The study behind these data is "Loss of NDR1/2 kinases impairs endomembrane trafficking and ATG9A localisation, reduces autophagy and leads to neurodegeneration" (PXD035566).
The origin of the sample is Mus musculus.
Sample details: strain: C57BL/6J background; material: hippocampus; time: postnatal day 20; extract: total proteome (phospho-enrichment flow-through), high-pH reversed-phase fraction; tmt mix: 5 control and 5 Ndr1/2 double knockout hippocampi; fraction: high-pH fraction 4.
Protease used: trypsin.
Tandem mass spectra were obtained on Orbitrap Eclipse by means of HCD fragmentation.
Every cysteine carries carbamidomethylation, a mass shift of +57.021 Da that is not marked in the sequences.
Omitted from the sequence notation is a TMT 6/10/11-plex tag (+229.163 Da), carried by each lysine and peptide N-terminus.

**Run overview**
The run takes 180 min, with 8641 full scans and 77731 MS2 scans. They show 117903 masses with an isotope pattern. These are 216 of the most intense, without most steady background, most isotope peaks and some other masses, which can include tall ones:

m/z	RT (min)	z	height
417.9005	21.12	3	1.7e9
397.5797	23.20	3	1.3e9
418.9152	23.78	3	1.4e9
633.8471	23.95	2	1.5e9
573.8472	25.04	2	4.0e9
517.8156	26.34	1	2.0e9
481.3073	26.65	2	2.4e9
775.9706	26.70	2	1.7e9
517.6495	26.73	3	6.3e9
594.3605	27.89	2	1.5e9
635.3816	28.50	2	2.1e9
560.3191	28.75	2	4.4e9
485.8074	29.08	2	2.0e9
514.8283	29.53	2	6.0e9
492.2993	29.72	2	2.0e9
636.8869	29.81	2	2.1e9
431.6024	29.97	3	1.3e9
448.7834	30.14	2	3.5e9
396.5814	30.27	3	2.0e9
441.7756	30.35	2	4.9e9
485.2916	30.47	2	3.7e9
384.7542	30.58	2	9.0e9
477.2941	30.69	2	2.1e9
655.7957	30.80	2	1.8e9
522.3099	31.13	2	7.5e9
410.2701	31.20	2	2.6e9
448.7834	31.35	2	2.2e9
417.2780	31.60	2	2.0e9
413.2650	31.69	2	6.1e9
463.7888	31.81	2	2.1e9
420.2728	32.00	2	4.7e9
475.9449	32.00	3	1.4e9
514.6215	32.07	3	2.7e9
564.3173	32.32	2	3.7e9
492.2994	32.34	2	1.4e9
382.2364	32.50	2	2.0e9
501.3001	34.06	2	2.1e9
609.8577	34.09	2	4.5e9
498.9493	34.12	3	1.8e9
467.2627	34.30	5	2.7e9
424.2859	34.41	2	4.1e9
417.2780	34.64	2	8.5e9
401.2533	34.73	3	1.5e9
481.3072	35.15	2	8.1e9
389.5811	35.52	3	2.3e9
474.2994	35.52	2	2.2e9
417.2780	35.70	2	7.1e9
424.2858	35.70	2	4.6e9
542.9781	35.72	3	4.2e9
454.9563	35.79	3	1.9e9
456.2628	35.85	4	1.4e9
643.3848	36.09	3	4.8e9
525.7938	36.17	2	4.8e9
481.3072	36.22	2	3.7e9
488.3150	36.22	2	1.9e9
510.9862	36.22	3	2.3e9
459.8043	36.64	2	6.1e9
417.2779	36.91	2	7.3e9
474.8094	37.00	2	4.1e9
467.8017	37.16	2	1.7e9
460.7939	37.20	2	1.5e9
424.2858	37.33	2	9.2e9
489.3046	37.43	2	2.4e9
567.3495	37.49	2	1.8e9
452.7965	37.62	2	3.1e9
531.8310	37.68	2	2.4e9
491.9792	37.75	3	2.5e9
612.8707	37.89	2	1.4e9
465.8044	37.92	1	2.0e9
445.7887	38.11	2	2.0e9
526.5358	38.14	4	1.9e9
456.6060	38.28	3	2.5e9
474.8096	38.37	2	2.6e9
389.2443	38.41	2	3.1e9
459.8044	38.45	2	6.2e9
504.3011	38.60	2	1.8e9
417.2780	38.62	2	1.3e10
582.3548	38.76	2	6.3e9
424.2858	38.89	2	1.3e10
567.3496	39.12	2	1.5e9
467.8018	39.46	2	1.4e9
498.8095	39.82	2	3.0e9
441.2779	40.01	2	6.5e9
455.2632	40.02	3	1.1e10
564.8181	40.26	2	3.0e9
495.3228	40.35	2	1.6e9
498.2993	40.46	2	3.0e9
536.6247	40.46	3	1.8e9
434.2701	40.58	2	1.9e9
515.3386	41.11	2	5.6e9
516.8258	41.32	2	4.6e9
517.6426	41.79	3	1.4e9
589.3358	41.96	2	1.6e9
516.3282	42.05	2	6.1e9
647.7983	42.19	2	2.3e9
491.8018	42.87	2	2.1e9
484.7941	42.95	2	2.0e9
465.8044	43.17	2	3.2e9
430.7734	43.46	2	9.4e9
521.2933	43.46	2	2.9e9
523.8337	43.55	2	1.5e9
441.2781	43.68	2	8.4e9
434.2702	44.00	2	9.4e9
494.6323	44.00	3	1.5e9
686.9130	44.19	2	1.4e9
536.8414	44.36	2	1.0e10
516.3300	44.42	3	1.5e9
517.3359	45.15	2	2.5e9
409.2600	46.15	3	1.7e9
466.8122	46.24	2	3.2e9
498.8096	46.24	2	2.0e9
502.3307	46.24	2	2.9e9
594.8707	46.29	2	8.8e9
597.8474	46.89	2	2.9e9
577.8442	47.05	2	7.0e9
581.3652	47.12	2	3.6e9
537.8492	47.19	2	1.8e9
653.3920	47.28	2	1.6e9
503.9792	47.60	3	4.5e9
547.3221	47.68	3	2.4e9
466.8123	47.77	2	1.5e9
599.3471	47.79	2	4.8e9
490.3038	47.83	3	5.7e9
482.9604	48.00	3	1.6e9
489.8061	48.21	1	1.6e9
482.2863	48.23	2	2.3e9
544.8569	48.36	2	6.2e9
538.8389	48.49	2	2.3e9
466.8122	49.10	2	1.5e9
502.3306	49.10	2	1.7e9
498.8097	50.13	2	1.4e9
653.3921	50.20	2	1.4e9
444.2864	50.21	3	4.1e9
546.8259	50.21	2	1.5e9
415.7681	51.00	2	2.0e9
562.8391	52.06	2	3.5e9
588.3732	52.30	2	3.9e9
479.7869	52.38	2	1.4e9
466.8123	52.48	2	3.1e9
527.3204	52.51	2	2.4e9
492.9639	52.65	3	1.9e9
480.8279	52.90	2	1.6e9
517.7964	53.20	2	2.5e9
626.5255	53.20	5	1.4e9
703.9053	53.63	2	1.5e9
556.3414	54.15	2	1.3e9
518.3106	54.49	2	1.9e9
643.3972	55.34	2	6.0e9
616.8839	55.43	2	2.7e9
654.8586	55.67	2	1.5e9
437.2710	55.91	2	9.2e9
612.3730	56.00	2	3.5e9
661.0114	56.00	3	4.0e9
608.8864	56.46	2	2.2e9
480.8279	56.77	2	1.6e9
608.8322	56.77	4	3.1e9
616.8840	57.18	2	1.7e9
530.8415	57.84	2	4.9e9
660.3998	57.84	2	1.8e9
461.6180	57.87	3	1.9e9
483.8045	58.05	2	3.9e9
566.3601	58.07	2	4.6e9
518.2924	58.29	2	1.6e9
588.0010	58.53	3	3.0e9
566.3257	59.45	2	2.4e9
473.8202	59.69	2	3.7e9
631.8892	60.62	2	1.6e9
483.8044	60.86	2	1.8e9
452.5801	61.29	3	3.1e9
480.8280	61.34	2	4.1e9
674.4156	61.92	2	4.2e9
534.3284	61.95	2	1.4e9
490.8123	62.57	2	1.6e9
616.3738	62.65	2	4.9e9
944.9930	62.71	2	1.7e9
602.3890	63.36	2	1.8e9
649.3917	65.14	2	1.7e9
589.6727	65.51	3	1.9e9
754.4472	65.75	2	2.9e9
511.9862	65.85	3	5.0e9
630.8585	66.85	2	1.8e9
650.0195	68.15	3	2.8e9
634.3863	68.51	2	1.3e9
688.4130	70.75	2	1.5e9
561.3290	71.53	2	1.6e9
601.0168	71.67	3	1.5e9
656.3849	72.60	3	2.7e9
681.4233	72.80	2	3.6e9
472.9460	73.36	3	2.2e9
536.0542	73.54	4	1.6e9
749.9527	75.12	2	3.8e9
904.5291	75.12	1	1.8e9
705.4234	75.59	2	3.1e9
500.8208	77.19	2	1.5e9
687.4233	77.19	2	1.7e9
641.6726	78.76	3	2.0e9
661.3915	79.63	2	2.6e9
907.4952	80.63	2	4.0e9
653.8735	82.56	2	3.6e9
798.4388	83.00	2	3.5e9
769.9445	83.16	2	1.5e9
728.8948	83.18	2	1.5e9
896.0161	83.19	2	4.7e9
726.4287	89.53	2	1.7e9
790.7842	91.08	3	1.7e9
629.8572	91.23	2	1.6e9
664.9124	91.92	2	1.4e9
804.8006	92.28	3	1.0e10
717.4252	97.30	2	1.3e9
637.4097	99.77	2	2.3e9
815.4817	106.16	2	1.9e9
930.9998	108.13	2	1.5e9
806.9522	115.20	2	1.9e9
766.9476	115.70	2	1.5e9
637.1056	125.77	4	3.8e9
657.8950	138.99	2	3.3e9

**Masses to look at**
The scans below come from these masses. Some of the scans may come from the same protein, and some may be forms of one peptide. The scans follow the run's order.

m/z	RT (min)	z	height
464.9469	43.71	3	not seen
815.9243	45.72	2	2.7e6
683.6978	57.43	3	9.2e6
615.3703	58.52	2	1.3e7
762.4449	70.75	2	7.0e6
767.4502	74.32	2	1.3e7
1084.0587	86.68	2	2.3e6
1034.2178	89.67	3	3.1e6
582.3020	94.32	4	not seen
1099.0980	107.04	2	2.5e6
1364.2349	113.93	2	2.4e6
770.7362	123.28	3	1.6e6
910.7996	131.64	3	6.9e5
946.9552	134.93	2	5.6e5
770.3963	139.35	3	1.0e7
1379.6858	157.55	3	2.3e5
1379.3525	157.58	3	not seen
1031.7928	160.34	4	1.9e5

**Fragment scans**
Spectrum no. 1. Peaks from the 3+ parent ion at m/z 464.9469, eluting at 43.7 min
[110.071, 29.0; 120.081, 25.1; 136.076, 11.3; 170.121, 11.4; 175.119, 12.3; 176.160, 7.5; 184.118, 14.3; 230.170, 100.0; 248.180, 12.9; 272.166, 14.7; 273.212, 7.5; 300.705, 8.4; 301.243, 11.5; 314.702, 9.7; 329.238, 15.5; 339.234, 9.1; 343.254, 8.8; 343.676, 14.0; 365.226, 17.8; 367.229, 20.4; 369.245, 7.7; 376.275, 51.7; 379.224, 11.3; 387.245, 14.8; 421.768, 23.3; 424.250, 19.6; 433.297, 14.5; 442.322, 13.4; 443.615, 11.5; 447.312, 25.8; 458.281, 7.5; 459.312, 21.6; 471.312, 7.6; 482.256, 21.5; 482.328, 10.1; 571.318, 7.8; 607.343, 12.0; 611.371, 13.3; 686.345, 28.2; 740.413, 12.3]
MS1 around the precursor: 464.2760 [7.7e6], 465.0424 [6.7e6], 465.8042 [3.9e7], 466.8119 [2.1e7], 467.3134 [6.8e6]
Peak labels:
y1: 376.275
b3++: 314.702
b4++: 379.224
y2-CH4SO: 459.312
b2-NH3: 482.328
b3-NH3: 611.371
b4-NH3: 740.413
precursor-CH4SO+++: 443.615
tag ion: 230.170
Best match: RLEEIM(+15.99)K
Certainty: 0.70
Alternatives: RLEELM(+15.99)K - 0.30
I/L variants: identical fragment masses.
Source protein: MAP7 domain-containing protein 1 (Map7d1, A2AJI0) (or a close relative)

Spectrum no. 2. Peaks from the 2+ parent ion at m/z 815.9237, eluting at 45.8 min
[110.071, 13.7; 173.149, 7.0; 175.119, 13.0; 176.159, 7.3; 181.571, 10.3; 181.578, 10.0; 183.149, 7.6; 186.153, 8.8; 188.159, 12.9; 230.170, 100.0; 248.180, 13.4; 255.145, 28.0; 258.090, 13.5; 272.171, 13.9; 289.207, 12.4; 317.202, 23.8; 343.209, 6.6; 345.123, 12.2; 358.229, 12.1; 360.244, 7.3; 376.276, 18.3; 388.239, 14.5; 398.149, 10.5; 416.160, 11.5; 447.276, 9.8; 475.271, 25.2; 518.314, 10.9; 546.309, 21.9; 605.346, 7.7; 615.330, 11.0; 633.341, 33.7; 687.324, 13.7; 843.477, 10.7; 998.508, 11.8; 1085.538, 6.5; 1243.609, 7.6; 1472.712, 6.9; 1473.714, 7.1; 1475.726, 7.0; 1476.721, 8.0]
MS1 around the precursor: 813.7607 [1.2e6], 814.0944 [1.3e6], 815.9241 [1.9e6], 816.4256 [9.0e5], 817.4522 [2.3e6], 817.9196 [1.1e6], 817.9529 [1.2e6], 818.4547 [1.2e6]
Peak labels:
y1: 175.119
y2: 272.171
y3: 343.209
y6: 687.324
y9: 998.508
y10: 1085.538
y12: 1243.609
b1: 317.202
b2: 388.239
b3: 475.271
b4: 546.309
b5: 633.341
b7: 843.477
y2-NH3: 255.145
b5-H2O: 615.330
a1: 289.207
a2: 360.244
a3: 447.276
a4: 518.314
a5: 605.346
int PC: 258.090
int PCS: 345.123
int PCSA: 416.160
tag ion: 230.170
Best match: SASASPLTPCSAPR
Certainty: 0.99
Source protein: MAP7 domain-containing protein 1 (Map7d1, A2AJI0)

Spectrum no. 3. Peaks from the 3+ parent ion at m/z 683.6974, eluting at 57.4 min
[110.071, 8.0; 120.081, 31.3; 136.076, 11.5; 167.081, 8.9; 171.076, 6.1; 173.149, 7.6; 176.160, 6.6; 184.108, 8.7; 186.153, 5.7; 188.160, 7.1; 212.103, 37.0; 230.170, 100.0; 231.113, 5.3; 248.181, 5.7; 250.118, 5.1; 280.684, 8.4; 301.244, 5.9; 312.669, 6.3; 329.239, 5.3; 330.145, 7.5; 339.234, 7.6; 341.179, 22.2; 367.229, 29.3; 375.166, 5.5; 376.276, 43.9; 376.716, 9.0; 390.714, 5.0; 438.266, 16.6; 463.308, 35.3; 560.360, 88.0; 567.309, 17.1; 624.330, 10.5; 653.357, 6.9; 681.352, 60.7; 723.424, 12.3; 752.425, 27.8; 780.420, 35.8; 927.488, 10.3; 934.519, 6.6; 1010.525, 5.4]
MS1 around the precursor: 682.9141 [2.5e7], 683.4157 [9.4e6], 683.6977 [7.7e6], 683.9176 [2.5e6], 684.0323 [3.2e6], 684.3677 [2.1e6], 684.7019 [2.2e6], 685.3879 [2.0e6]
Peak labels:
y1: 376.276
y2: 463.308
y3: 560.360
y3++: 280.684
y4: 723.424
y6: 934.519
b1: 367.229
b2: 438.266
b3: 567.309
b4: 624.330
b4++: 312.669
b5: 681.352
b5++: 341.179
b6: 780.420
b6++: 390.714
b7: 927.488
b8-H2O: 1010.525
a1: 339.234
a5: 653.357
a6: 752.425
int PN-CO: 184.108
int PN: 212.103
int PNY: 375.166
immonium H: 110.071
immonium F: 120.081
immonium Y: 136.076
tag ion: 230.170
Best match: HAEGGVFTSPNYPSK
Certainty: 0.99
Source protein: Neuropilin and tolloid-like protein 1 (Neto1, Q8R4I7)

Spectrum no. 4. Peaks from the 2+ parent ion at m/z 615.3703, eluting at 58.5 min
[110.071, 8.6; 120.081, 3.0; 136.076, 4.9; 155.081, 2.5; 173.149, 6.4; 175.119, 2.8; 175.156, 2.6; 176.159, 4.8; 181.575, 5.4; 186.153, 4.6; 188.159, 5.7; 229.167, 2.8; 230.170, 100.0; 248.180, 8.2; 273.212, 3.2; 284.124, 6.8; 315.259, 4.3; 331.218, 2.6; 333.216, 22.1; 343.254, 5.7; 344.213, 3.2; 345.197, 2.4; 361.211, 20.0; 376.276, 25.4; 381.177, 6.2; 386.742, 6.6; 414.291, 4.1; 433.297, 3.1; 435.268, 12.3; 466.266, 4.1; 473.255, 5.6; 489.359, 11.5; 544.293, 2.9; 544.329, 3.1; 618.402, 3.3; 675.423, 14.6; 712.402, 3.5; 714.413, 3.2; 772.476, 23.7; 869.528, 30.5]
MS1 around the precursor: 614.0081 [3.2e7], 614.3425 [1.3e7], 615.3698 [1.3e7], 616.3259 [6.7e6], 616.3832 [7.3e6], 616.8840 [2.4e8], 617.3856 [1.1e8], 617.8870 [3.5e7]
Peak labels:
y1: 376.276
y2: 489.359
y3: 618.402
y4: 675.423
y5: 772.476
y5++: 386.742
y6: 869.528
y6++: 435.268
b1: 361.211
a1: 333.216
int PG: 155.081
int PGE: 284.124
int PPGE: 381.177
tag ion: 230.170
Best match: MPPGEIK
Certainty: 0.99
Source protein: NADH dehydrogenase [ubiquinone] iron-sulfur protein 2, mitochondrial (Ndufs2, Q91WD5)

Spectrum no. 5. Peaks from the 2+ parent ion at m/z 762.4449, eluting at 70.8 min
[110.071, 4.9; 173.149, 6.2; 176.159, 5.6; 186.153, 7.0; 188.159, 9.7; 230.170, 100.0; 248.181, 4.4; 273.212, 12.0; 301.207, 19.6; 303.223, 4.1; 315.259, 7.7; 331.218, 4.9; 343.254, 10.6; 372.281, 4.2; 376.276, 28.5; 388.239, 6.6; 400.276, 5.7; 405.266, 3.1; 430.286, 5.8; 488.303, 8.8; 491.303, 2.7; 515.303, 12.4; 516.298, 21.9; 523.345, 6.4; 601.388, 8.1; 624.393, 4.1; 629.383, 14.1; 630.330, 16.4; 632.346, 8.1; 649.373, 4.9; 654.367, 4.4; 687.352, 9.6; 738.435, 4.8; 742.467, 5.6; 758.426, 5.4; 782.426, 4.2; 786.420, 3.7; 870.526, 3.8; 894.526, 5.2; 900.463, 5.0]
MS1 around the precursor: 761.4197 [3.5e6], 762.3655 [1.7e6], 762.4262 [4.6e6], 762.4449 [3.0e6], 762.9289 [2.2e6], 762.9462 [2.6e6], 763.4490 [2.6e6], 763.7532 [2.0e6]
Peak labels:
y1: 376.276
y2: 491.303
y3: 654.367
y4: 782.426
b1: 331.218
b2: 388.239
b3: 516.298
b4: 629.383
b5: 742.467
b6: 870.526
a1: 303.223
a3: 488.303
a4: 601.388
tag ion: 230.170
Best match: TGQLIQYDK
Certainty: 0.99
Source protein: Probable E3 ubiquitin-protein ligase HERC4 (Herc4, Q6PAV2)
Likely interfering peptide: AVDDGVNTFK, charge 2, m/z 762.43; its peaks: b2 400.276, b3 515.303, y2 523.345, y3 624.393, b4 630.330, b5 687.352, y4 738.435, b6 786.420, y6 894.526, b7 900.463

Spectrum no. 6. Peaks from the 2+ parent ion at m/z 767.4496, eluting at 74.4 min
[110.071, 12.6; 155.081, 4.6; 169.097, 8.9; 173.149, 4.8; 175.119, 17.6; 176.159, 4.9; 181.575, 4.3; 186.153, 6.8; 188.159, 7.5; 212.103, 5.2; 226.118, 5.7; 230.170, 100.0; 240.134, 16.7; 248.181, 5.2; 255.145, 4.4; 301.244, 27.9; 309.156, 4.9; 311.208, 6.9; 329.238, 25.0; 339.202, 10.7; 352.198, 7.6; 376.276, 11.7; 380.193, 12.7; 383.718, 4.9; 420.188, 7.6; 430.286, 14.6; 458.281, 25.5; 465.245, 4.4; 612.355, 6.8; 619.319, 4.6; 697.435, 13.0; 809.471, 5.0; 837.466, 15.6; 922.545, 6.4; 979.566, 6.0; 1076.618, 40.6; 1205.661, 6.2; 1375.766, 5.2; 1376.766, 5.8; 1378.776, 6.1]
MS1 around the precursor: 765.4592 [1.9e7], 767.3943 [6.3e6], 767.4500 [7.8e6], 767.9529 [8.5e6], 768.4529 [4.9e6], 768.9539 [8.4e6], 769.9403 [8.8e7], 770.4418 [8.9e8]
Peak labels:
y1: 175.119
y7: 697.435
y10: 922.545
y11: 979.566
y12: 1076.618
y13: 1205.661
b1: 329.238
b2: 458.281
b4: 612.355
b7: 837.466
a1: 301.244
a2: 430.286
a7: 809.471
int PG: 155.081
int AP: 169.097
int GPG: 212.103
int PGA: 226.118
int APA: 240.134
int PGPG: 309.156
int PAAV: 339.202
int PGPGA: 380.193
int PGAPAA: 465.245
tag ion: 230.170
Best match: VEPGPGAPAAVLAR
Certainty: 0.90
Source protein: MAP7 domain-containing protein 1 (Map7d1, A2AJI0)

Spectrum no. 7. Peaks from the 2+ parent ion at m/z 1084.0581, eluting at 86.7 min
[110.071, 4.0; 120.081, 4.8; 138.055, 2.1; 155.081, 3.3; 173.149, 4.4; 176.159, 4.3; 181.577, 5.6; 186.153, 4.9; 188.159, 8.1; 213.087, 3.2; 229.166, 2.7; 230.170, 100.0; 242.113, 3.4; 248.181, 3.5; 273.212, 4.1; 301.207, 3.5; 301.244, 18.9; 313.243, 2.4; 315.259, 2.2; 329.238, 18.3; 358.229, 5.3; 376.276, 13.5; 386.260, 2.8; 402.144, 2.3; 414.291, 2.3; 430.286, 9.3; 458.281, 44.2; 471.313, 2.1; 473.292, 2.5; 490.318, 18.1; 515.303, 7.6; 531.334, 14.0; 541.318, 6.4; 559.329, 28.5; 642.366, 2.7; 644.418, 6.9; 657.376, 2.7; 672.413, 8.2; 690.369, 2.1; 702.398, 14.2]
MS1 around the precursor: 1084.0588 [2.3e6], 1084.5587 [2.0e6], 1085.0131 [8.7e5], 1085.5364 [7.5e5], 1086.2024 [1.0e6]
Peak labels:
y1: 376.276
y2: 490.318
y4: 702.398
b1: 329.238
b2: 458.281
b3: 559.329
b4: 672.413
y2-NH3: 473.292
b3-H2O: 541.318
a1: 301.244
a2: 430.286
a3: 531.334
a4: 644.418
int PG: 155.081
int PD: 213.087
int PGS: 242.113
int PGSC: 402.144
immonium F: 120.081
tag ion: 230.170
Best match: VETLPGSCGTSFPDNK
Certainty: 0.90
Source protein: F-box only protein 6 (Fbxo6, Q9QZN4)

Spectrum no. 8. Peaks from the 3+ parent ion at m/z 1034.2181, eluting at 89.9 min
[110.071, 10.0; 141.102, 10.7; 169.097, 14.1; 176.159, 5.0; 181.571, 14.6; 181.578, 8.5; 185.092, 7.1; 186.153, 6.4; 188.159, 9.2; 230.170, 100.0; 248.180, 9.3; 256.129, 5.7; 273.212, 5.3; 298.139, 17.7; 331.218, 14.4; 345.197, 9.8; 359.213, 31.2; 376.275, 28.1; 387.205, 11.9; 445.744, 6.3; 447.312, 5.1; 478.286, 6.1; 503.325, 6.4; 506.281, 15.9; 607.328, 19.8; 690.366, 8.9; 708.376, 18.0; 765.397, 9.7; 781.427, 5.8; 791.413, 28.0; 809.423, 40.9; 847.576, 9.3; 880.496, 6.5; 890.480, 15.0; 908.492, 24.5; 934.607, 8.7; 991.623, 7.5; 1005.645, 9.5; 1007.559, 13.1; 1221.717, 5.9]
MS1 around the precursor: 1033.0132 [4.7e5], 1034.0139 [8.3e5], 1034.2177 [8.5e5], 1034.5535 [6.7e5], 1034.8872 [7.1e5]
Peak labels:
y1: 376.275
y4: 847.576
y5: 934.607
y6: 1005.645
y6++: 503.325
y8: 1221.717
y13++: 880.496
b1: 359.213
b2: 506.281
b3: 607.328
b4: 708.376
b5: 809.423
b6: 908.492
b7: 1007.559
b4-H2O: 690.366
b5-H2O: 791.413
b6-H2O: 890.480
a1: 331.218
a2: 478.286
a5: 781.427
int PA-CO: 141.102
int PA: 169.097
int SP: 185.092
int SPA: 256.129
int PAE: 298.139
tag ion: 230.170
Best match: EFTTTVVSCSPAELQTDASGGKK
Certainty: 0.99
Source protein: Alanyl-tRNA editing protein Aarsd1 (Aarsd1, Q3THG9)

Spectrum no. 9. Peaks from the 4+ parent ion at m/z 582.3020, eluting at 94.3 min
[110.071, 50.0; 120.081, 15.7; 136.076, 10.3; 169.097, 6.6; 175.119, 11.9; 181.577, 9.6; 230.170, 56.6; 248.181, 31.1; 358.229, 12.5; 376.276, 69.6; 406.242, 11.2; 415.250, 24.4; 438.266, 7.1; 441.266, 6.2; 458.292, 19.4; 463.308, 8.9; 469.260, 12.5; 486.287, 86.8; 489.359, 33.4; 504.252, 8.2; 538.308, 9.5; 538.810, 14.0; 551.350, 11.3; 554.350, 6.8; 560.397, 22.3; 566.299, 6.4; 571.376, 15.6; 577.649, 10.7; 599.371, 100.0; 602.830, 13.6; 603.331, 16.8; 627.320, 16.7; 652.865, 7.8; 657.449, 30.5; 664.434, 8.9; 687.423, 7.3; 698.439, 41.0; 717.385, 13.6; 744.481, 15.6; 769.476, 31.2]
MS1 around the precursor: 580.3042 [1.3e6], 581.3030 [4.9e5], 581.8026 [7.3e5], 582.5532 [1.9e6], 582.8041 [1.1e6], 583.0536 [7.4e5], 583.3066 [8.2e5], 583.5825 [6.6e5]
Peak labels:
y1: 175.119
y4: 504.252
b7++: 538.308
b8++: 602.830
b5-H2O++: 415.250
immonium F: 120.081
tag ion: 230.170
b7++ isotope: 538.810
b8++ isotope: 603.331
Best match: NFSLRIDEVEEM(+15.99)LTNNR selected as M+1
Certainty: 0.35
Source protein: NADH dehydrogenase [ubiquinone] iron-sulfur protein 2, mitochondrial (Ndufs2, Q91WD5), if the peptide is right

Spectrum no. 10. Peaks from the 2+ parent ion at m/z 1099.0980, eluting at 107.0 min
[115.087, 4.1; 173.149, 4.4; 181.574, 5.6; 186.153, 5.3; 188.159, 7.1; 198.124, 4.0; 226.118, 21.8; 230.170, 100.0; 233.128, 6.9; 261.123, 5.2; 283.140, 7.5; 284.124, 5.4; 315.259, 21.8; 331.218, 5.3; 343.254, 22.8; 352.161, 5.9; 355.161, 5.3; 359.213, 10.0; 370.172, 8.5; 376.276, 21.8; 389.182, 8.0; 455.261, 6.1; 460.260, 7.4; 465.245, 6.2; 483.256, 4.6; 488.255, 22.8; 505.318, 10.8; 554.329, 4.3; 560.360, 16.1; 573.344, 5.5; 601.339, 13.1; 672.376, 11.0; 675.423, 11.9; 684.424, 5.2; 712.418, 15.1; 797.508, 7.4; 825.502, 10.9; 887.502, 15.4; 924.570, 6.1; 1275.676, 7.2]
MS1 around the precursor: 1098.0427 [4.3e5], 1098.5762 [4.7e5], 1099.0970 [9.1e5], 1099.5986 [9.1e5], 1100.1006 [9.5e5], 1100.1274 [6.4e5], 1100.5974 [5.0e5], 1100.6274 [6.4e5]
Peak labels:
y1: 376.276
y3: 560.360
b1: 359.213
b2: 488.255
b3: 601.339
b4: 672.376
a1: 331.218
a2: 460.260
a3: 573.344
int PQE: 355.161
tag ion: 230.170
Best match: EELAPQEPQWSLPSK
Certainty: 0.90
Source protein: MAP7 domain-containing protein 1 (Map7d1, A2AJI0)

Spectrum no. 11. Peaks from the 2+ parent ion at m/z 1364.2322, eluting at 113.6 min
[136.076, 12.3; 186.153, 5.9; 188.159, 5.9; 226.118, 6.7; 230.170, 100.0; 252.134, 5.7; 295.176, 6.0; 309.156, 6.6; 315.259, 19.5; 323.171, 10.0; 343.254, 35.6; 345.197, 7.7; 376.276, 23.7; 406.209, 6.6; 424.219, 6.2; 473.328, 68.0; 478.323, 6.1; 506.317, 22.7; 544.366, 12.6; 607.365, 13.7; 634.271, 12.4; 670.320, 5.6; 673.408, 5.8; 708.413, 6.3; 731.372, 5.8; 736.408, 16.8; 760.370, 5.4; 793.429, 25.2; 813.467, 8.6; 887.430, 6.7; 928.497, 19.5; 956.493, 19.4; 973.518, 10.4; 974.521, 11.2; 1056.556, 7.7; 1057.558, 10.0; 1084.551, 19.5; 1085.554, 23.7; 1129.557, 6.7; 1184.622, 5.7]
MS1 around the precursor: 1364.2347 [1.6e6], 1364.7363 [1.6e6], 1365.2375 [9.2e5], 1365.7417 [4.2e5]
Peak labels:
y1: 376.276
y2: 473.328
y3: 544.366
y4: 673.408
b1: 343.254
b2: 506.317
b3: 607.365
b4: 736.408
b5: 793.429
b6: 956.493
b7: 1084.551
a1: 315.259
a2: 478.323
a4: 708.413
a6: 928.497
a7: 1056.556
int PGA: 226.118
int PPG: 252.134
int PPGA: 323.171
int PPGAT: 424.219
immonium Y: 136.076
tag ion: 230.170
a7 isotope: 1057.558
b7 isotope: 1085.554
Best match: LYTEGYQVPPGATYTAIEAPK
Certainty: 0.99
Source protein: NADH dehydrogenase [ubiquinone] iron-sulfur protein 2, mitochondrial (Ndufs2, Q91WD5)

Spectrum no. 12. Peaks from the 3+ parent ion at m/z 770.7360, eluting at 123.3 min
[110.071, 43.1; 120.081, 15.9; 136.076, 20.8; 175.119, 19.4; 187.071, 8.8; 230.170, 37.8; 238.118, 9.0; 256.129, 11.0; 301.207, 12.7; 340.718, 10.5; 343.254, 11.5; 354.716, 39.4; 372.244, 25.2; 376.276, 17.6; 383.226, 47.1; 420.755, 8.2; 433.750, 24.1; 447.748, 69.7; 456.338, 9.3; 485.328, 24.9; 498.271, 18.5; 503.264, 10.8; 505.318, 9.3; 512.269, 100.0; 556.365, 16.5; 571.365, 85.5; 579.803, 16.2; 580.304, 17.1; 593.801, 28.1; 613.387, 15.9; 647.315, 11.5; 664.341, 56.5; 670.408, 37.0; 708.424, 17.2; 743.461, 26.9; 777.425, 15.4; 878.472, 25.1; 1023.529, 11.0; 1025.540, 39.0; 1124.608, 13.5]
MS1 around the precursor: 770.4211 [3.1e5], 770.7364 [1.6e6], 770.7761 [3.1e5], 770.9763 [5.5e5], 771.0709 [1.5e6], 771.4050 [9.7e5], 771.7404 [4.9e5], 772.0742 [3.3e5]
Peak labels:
y1: 175.119
y6: 664.341
y7: 777.425
y8: 878.472
y9: 1025.540
y10: 1124.608
b1: 343.254
b2: 456.338
b3: 571.365
b4: 708.424
b4++: 354.716
b5++: 383.226
b6++: 447.748
b7: 1023.529
b7++: 512.269
b8++: 593.801
y6-NH3: 647.315
b7-H2O++: 503.264
int GE: 187.071
int PSA-H2O: 238.118
int PSA: 256.129
immonium H: 110.071
immonium F: 120.081
immonium Y: 136.076
tag ion: 230.170
Best match: LLDHGEEYVFTLPSAYAR
Certainty: 0.99
Source protein: Oxysterol-binding protein-related protein 10 (Osbpl10, S4R1M9)

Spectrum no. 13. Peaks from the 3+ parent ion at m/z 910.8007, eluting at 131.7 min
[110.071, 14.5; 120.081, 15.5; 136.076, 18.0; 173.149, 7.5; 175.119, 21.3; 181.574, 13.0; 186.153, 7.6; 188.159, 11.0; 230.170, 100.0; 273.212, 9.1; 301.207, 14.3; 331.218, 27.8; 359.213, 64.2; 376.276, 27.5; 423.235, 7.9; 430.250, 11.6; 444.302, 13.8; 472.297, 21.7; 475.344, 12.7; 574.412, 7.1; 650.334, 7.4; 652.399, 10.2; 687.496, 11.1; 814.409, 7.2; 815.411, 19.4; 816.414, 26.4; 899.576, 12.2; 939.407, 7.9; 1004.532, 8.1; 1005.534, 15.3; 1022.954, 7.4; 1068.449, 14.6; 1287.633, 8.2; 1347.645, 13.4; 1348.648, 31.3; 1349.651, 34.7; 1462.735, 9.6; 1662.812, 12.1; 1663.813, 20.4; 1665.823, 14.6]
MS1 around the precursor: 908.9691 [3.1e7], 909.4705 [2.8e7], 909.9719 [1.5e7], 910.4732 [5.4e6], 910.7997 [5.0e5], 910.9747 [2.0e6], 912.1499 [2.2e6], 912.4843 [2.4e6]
Peak labels:
y1: 376.276
y2: 475.344
y3: 574.412
y4: 687.496
y6: 899.576
y9++: 652.399
b1: 301.207
b2: 430.250
b4: 650.334
b6: 939.407
b7: 1068.449
a1: 273.212
immonium F: 120.081
immonium Y: 136.076
tag ion: 230.170
Best match: AEGYCEELMDTFRPDIVVK
Certainty: 0.99
Source protein: F-box only protein 6 (Fbxo6, Q9QZN4)

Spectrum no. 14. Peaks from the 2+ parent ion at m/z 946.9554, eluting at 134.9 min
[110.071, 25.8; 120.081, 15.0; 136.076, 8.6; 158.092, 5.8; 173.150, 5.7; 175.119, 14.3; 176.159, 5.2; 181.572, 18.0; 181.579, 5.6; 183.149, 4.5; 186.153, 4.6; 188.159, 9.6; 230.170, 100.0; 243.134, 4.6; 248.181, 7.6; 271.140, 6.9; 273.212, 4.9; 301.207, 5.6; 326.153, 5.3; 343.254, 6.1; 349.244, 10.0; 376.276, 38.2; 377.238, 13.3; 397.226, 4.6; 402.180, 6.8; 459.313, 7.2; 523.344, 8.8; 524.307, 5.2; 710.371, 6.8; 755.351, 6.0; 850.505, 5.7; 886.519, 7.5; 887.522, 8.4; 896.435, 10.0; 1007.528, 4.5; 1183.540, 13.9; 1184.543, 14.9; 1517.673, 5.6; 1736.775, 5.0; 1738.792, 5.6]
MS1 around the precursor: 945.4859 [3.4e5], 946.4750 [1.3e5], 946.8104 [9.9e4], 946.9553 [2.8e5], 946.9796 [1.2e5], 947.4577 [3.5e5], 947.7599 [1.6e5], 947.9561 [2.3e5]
Peak labels:
y1: 175.119
y7: 755.351
y11: 1183.540
b1: 377.238
b2: 524.307
b4: 710.371
b6: 896.435
y1-NH3: 158.092
a1: 349.244
immonium F: 120.081
tag ion: 230.170
y11 isotope: 1184.543
Best match: FFADGELESMGFSAR
Certainty: 0.90
Source protein: Neuropilin and tolloid-like protein 1 (Neto1, Q8R4I7)

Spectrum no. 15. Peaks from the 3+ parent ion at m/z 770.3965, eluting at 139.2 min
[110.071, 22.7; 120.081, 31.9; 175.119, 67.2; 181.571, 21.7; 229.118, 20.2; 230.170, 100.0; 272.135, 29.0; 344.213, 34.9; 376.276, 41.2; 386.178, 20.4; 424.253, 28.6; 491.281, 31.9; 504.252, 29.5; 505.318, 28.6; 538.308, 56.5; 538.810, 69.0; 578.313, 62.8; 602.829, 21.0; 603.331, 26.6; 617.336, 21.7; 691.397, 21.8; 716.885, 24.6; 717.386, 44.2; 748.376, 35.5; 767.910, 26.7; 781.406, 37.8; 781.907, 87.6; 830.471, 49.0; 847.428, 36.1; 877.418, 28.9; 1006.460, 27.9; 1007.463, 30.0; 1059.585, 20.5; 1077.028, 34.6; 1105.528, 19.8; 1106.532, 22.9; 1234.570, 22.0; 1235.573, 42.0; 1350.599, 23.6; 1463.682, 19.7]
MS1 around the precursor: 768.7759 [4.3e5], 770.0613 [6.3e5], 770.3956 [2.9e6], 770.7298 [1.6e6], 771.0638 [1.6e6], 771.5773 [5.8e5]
Peak labels:
y1: 175.119
y4: 504.252
y5: 617.336
y6: 748.376
y7: 877.418
y8: 1006.460
y9: 1105.528
y10: 1234.570
b1: 344.213
b2: 491.281
b3: 578.313
b4: 691.397
b5++: 424.253
b7++: 538.308
b8++: 602.829
b10++: 716.885
b11++: 781.406
y2-NH3: 272.135
y3-NH3: 386.178
b5-NH3: 830.471
int ID: 229.118
immonium F: 120.081
tag ion: 230.170
b7++ isotope: 538.810
b8++ isotope: 603.331
y8 isotope: 1007.463
y9 isotope: 1106.532
Best match: NFSLRIDEVEEMLTNNR
Certainty: 0.99
Source protein: NADH dehydrogenase [ubiquinone] iron-sulfur protein 2, mitochondrial (Ndufs2, Q91WD5)

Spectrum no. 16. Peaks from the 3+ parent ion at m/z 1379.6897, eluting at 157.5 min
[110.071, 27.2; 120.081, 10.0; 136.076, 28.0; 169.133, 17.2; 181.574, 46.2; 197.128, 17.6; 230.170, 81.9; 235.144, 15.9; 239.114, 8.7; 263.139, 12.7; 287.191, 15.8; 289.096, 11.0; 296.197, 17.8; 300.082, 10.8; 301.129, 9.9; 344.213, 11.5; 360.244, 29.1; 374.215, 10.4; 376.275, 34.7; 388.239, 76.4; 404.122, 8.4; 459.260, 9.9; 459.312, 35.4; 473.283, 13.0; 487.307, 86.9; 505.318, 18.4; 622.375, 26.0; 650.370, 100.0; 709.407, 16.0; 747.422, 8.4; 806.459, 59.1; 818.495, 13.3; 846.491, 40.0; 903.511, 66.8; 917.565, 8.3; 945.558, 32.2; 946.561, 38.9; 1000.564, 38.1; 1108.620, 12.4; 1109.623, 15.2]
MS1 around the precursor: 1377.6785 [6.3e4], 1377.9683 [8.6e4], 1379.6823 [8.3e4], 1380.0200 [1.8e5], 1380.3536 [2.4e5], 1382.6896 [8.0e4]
Peak labels:
y1: 376.275
y2: 505.318
y4: 709.407
y5: 806.459
y6: 903.511
y7: 1000.564
b1: 287.191
b2: 388.239
b3: 487.307
b4: 650.370
b5: 747.422
b6: 846.491
b7: 945.558
b8: 1108.620
a2: 360.244
a3: 459.312
a4: 622.375
a6: 818.495
a7: 917.565
int PV-CO: 169.133
int PV: 197.128
int VY-CO: 235.144
int HT: 239.114
int VY: 263.139
int CQ: 289.096
int PVV: 296.197
int YH: 301.129
int DCQ: 404.122
int VYPV: 459.260
immonium H: 110.071
immonium F: 120.081
immonium Y: 136.076
tag ion: 230.170
b7 isotope: 946.561
b8 isotope: 1109.623
Best match: GTVYPVVYVDDSAILDCQFSEFYHTPPPGFEK selected as M+1
Certainty: 0.90
Source protein: SPRY domain-containing protein 7 (Spryd7, Q3TFQ1)

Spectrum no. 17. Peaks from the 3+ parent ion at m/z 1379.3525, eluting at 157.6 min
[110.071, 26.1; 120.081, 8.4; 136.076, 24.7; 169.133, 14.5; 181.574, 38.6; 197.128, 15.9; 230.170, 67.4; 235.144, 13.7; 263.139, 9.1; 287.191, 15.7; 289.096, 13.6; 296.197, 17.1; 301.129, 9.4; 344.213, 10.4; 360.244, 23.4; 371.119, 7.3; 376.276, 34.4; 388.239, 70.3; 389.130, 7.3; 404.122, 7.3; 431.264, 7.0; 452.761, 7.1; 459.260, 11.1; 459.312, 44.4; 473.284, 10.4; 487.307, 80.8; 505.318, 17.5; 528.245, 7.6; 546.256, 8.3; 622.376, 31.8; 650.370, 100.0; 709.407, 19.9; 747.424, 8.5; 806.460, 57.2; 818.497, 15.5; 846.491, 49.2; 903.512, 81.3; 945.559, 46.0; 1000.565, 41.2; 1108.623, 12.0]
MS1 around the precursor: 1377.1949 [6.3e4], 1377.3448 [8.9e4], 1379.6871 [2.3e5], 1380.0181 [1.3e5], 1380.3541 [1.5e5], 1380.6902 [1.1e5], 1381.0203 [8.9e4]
Peak labels:
y1: 376.276
y2: 505.318
y4: 709.407
y5: 806.460
y6: 903.512
y7: 1000.565
b1: 287.191
b2: 388.239
b3: 487.307
b4: 650.370
b5: 747.424
b6: 846.491
b7: 945.559
b8: 1108.623
a2: 360.244
a3: 459.312
a4: 622.376
a6: 818.497
int PV-CO: 169.133
int PV: 197.128
int VY-CO: 235.144
int VY: 263.139
int CQ: 289.096
int PVV: 296.197
int YH: 301.129
int DDSA: 389.130
int DCQ: 404.122
int VYPV: 459.260
int PPGFE: 528.245
immonium H: 110.071
immonium F: 120.081
immonium Y: 136.076
tag ion: 230.170
Best match: GTVYPVVYVDDSAILDCQFSEFYHTPPPGFEK
Certainty: 0.90
Source protein: SPRY domain-containing protein 7 (Spryd7, Q3TFQ1)

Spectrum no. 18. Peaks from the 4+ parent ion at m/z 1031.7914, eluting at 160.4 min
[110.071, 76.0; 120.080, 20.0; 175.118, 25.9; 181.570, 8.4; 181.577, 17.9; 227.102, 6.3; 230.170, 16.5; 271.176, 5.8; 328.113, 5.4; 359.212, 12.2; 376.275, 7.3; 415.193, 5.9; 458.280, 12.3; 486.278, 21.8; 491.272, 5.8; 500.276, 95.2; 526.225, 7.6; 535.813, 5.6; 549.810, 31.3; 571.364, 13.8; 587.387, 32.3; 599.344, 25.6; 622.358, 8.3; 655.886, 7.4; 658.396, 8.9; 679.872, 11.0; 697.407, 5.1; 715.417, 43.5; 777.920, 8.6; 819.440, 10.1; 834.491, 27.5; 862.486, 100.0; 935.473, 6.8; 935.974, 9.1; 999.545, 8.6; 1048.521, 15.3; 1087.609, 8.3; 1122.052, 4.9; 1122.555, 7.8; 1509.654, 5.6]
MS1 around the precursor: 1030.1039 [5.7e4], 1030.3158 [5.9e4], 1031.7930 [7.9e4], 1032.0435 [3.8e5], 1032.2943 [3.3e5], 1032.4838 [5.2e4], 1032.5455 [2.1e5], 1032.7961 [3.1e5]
Peak labels:
y1: 175.118
y5: 587.387
y10: 1087.609
y11++: 622.358
y12++: 679.872
y18++: 935.473
y20++: 1048.521
y21++: 1122.052
b1: 359.212
b2: 458.280
b3: 571.364
b4: 658.396
b5: 715.417
b6: 862.486
b7: 999.545
b7++: 500.276
b8++: 549.810
b9++: 599.344
b10++: 655.886
b12++: 777.920
y2-NH3: 271.176
b5-H2O: 697.407
b7-H2O++: 491.272
b13-H2O++: 819.440
a6: 834.491
int PE: 227.102
int PDD: 328.113
int PEGGGQ: 526.225
immonium H: 110.071
immonium F: 120.080
tag ion: 230.170
y18++ isotope: 935.974
y21++ isotope: 1122.555
Best match: EVLSGFHVVLEDTLLFPEGGGQPDDRGTINDISVLR
Certainty: 0.99
Source protein: Alanyl-tRNA editing protein Aarsd1 (Aarsd1, Q3THG9)

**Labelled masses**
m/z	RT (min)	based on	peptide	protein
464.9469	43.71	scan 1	RLEEIM(+15.99)K (I or L uncertain)	Map7d1 (or a close relative)
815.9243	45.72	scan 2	SASASPLTPCSAPR	Map7d1
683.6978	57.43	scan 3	HAEGGVFTSPNYPSK	Neto1
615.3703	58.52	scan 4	MPPGEIK	Ndufs2
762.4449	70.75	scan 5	TGQLIQYDK	Herc4
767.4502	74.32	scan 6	VEPGPGAPAAVLAR	Map7d1
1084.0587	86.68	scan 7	VETLPGSCGTSFPDNK	Fbxo6
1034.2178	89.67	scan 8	EFTTTVVSCSPAELQTDASGGKK	Aarsd1
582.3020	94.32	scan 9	NFSLRIDEVEEM(+15.99)LTNNR selected as M+1 (only a guess)	Ndufs2, if the peptide is right
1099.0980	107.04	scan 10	EELAPQEPQWSLPSK	Map7d1
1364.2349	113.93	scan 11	LYTEGYQVPPGATYTAIEAPK	Ndufs2
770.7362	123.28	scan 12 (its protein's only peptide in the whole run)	LLDHGEEYVFTLPSAYAR	Osbpl10 (rests on one peptide)
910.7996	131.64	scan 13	AEGYCEELMDTFRPDIVVK	Fbxo6
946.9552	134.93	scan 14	FFADGELESMGFSAR	Neto1
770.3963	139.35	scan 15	NFSLRIDEVEEMLTNNR	Ndufs2
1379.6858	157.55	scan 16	GTVYPVVYVDDSAILDCQFSEFYHTPPPGFEK selected as M+1	Spryd7
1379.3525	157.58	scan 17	GTVYPVVYVDDSAILDCQFSEFYHTPPPGFEK	Spryd7
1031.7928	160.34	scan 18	EVLSGFHVVLEDTLLFPEGGGQPDDRGTINDISVLR	Aarsd1

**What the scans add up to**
- Scans 1, 2, 6 and 10: 4 peptides of MAP7 domain-containing protein 1 (Map7d1, A2AJI0). These scans cover residues 7-20, 366-379, 717-723 and 769-783 of its 846 residues. 1 of the peptides could also come from a close relative.
- Scans 3 and 14: 2 peptides of Neuropilin and tolloid-like protein 1 (Neto1, Q8R4I7). These scans cover residues 47-61 and 137-151 of its 533 residues.
- Scans 4, 11 and 15: 3 peptides of NADH dehydrogenase [ubiquinone] iron-sulfur protein 2, mitochondrial (Ndufs2, Q91WD5). These scans cover residues 250-266, 351-357 and 384-404 of its 463 residues. Scan 9 may belong here too.
- Scans 7 and 13: 2 peptides of F-box only protein 6 (Fbxo6, Q9QZN4). These scans cover residues 104-119 and 141-159 of its 295 residues.
- Scans 8 and 18: 2 peptides of Alanyl-tRNA editing protein Aarsd1 (Aarsd1, Q3THG9). These scans cover residues 13-71 of its 412 residues.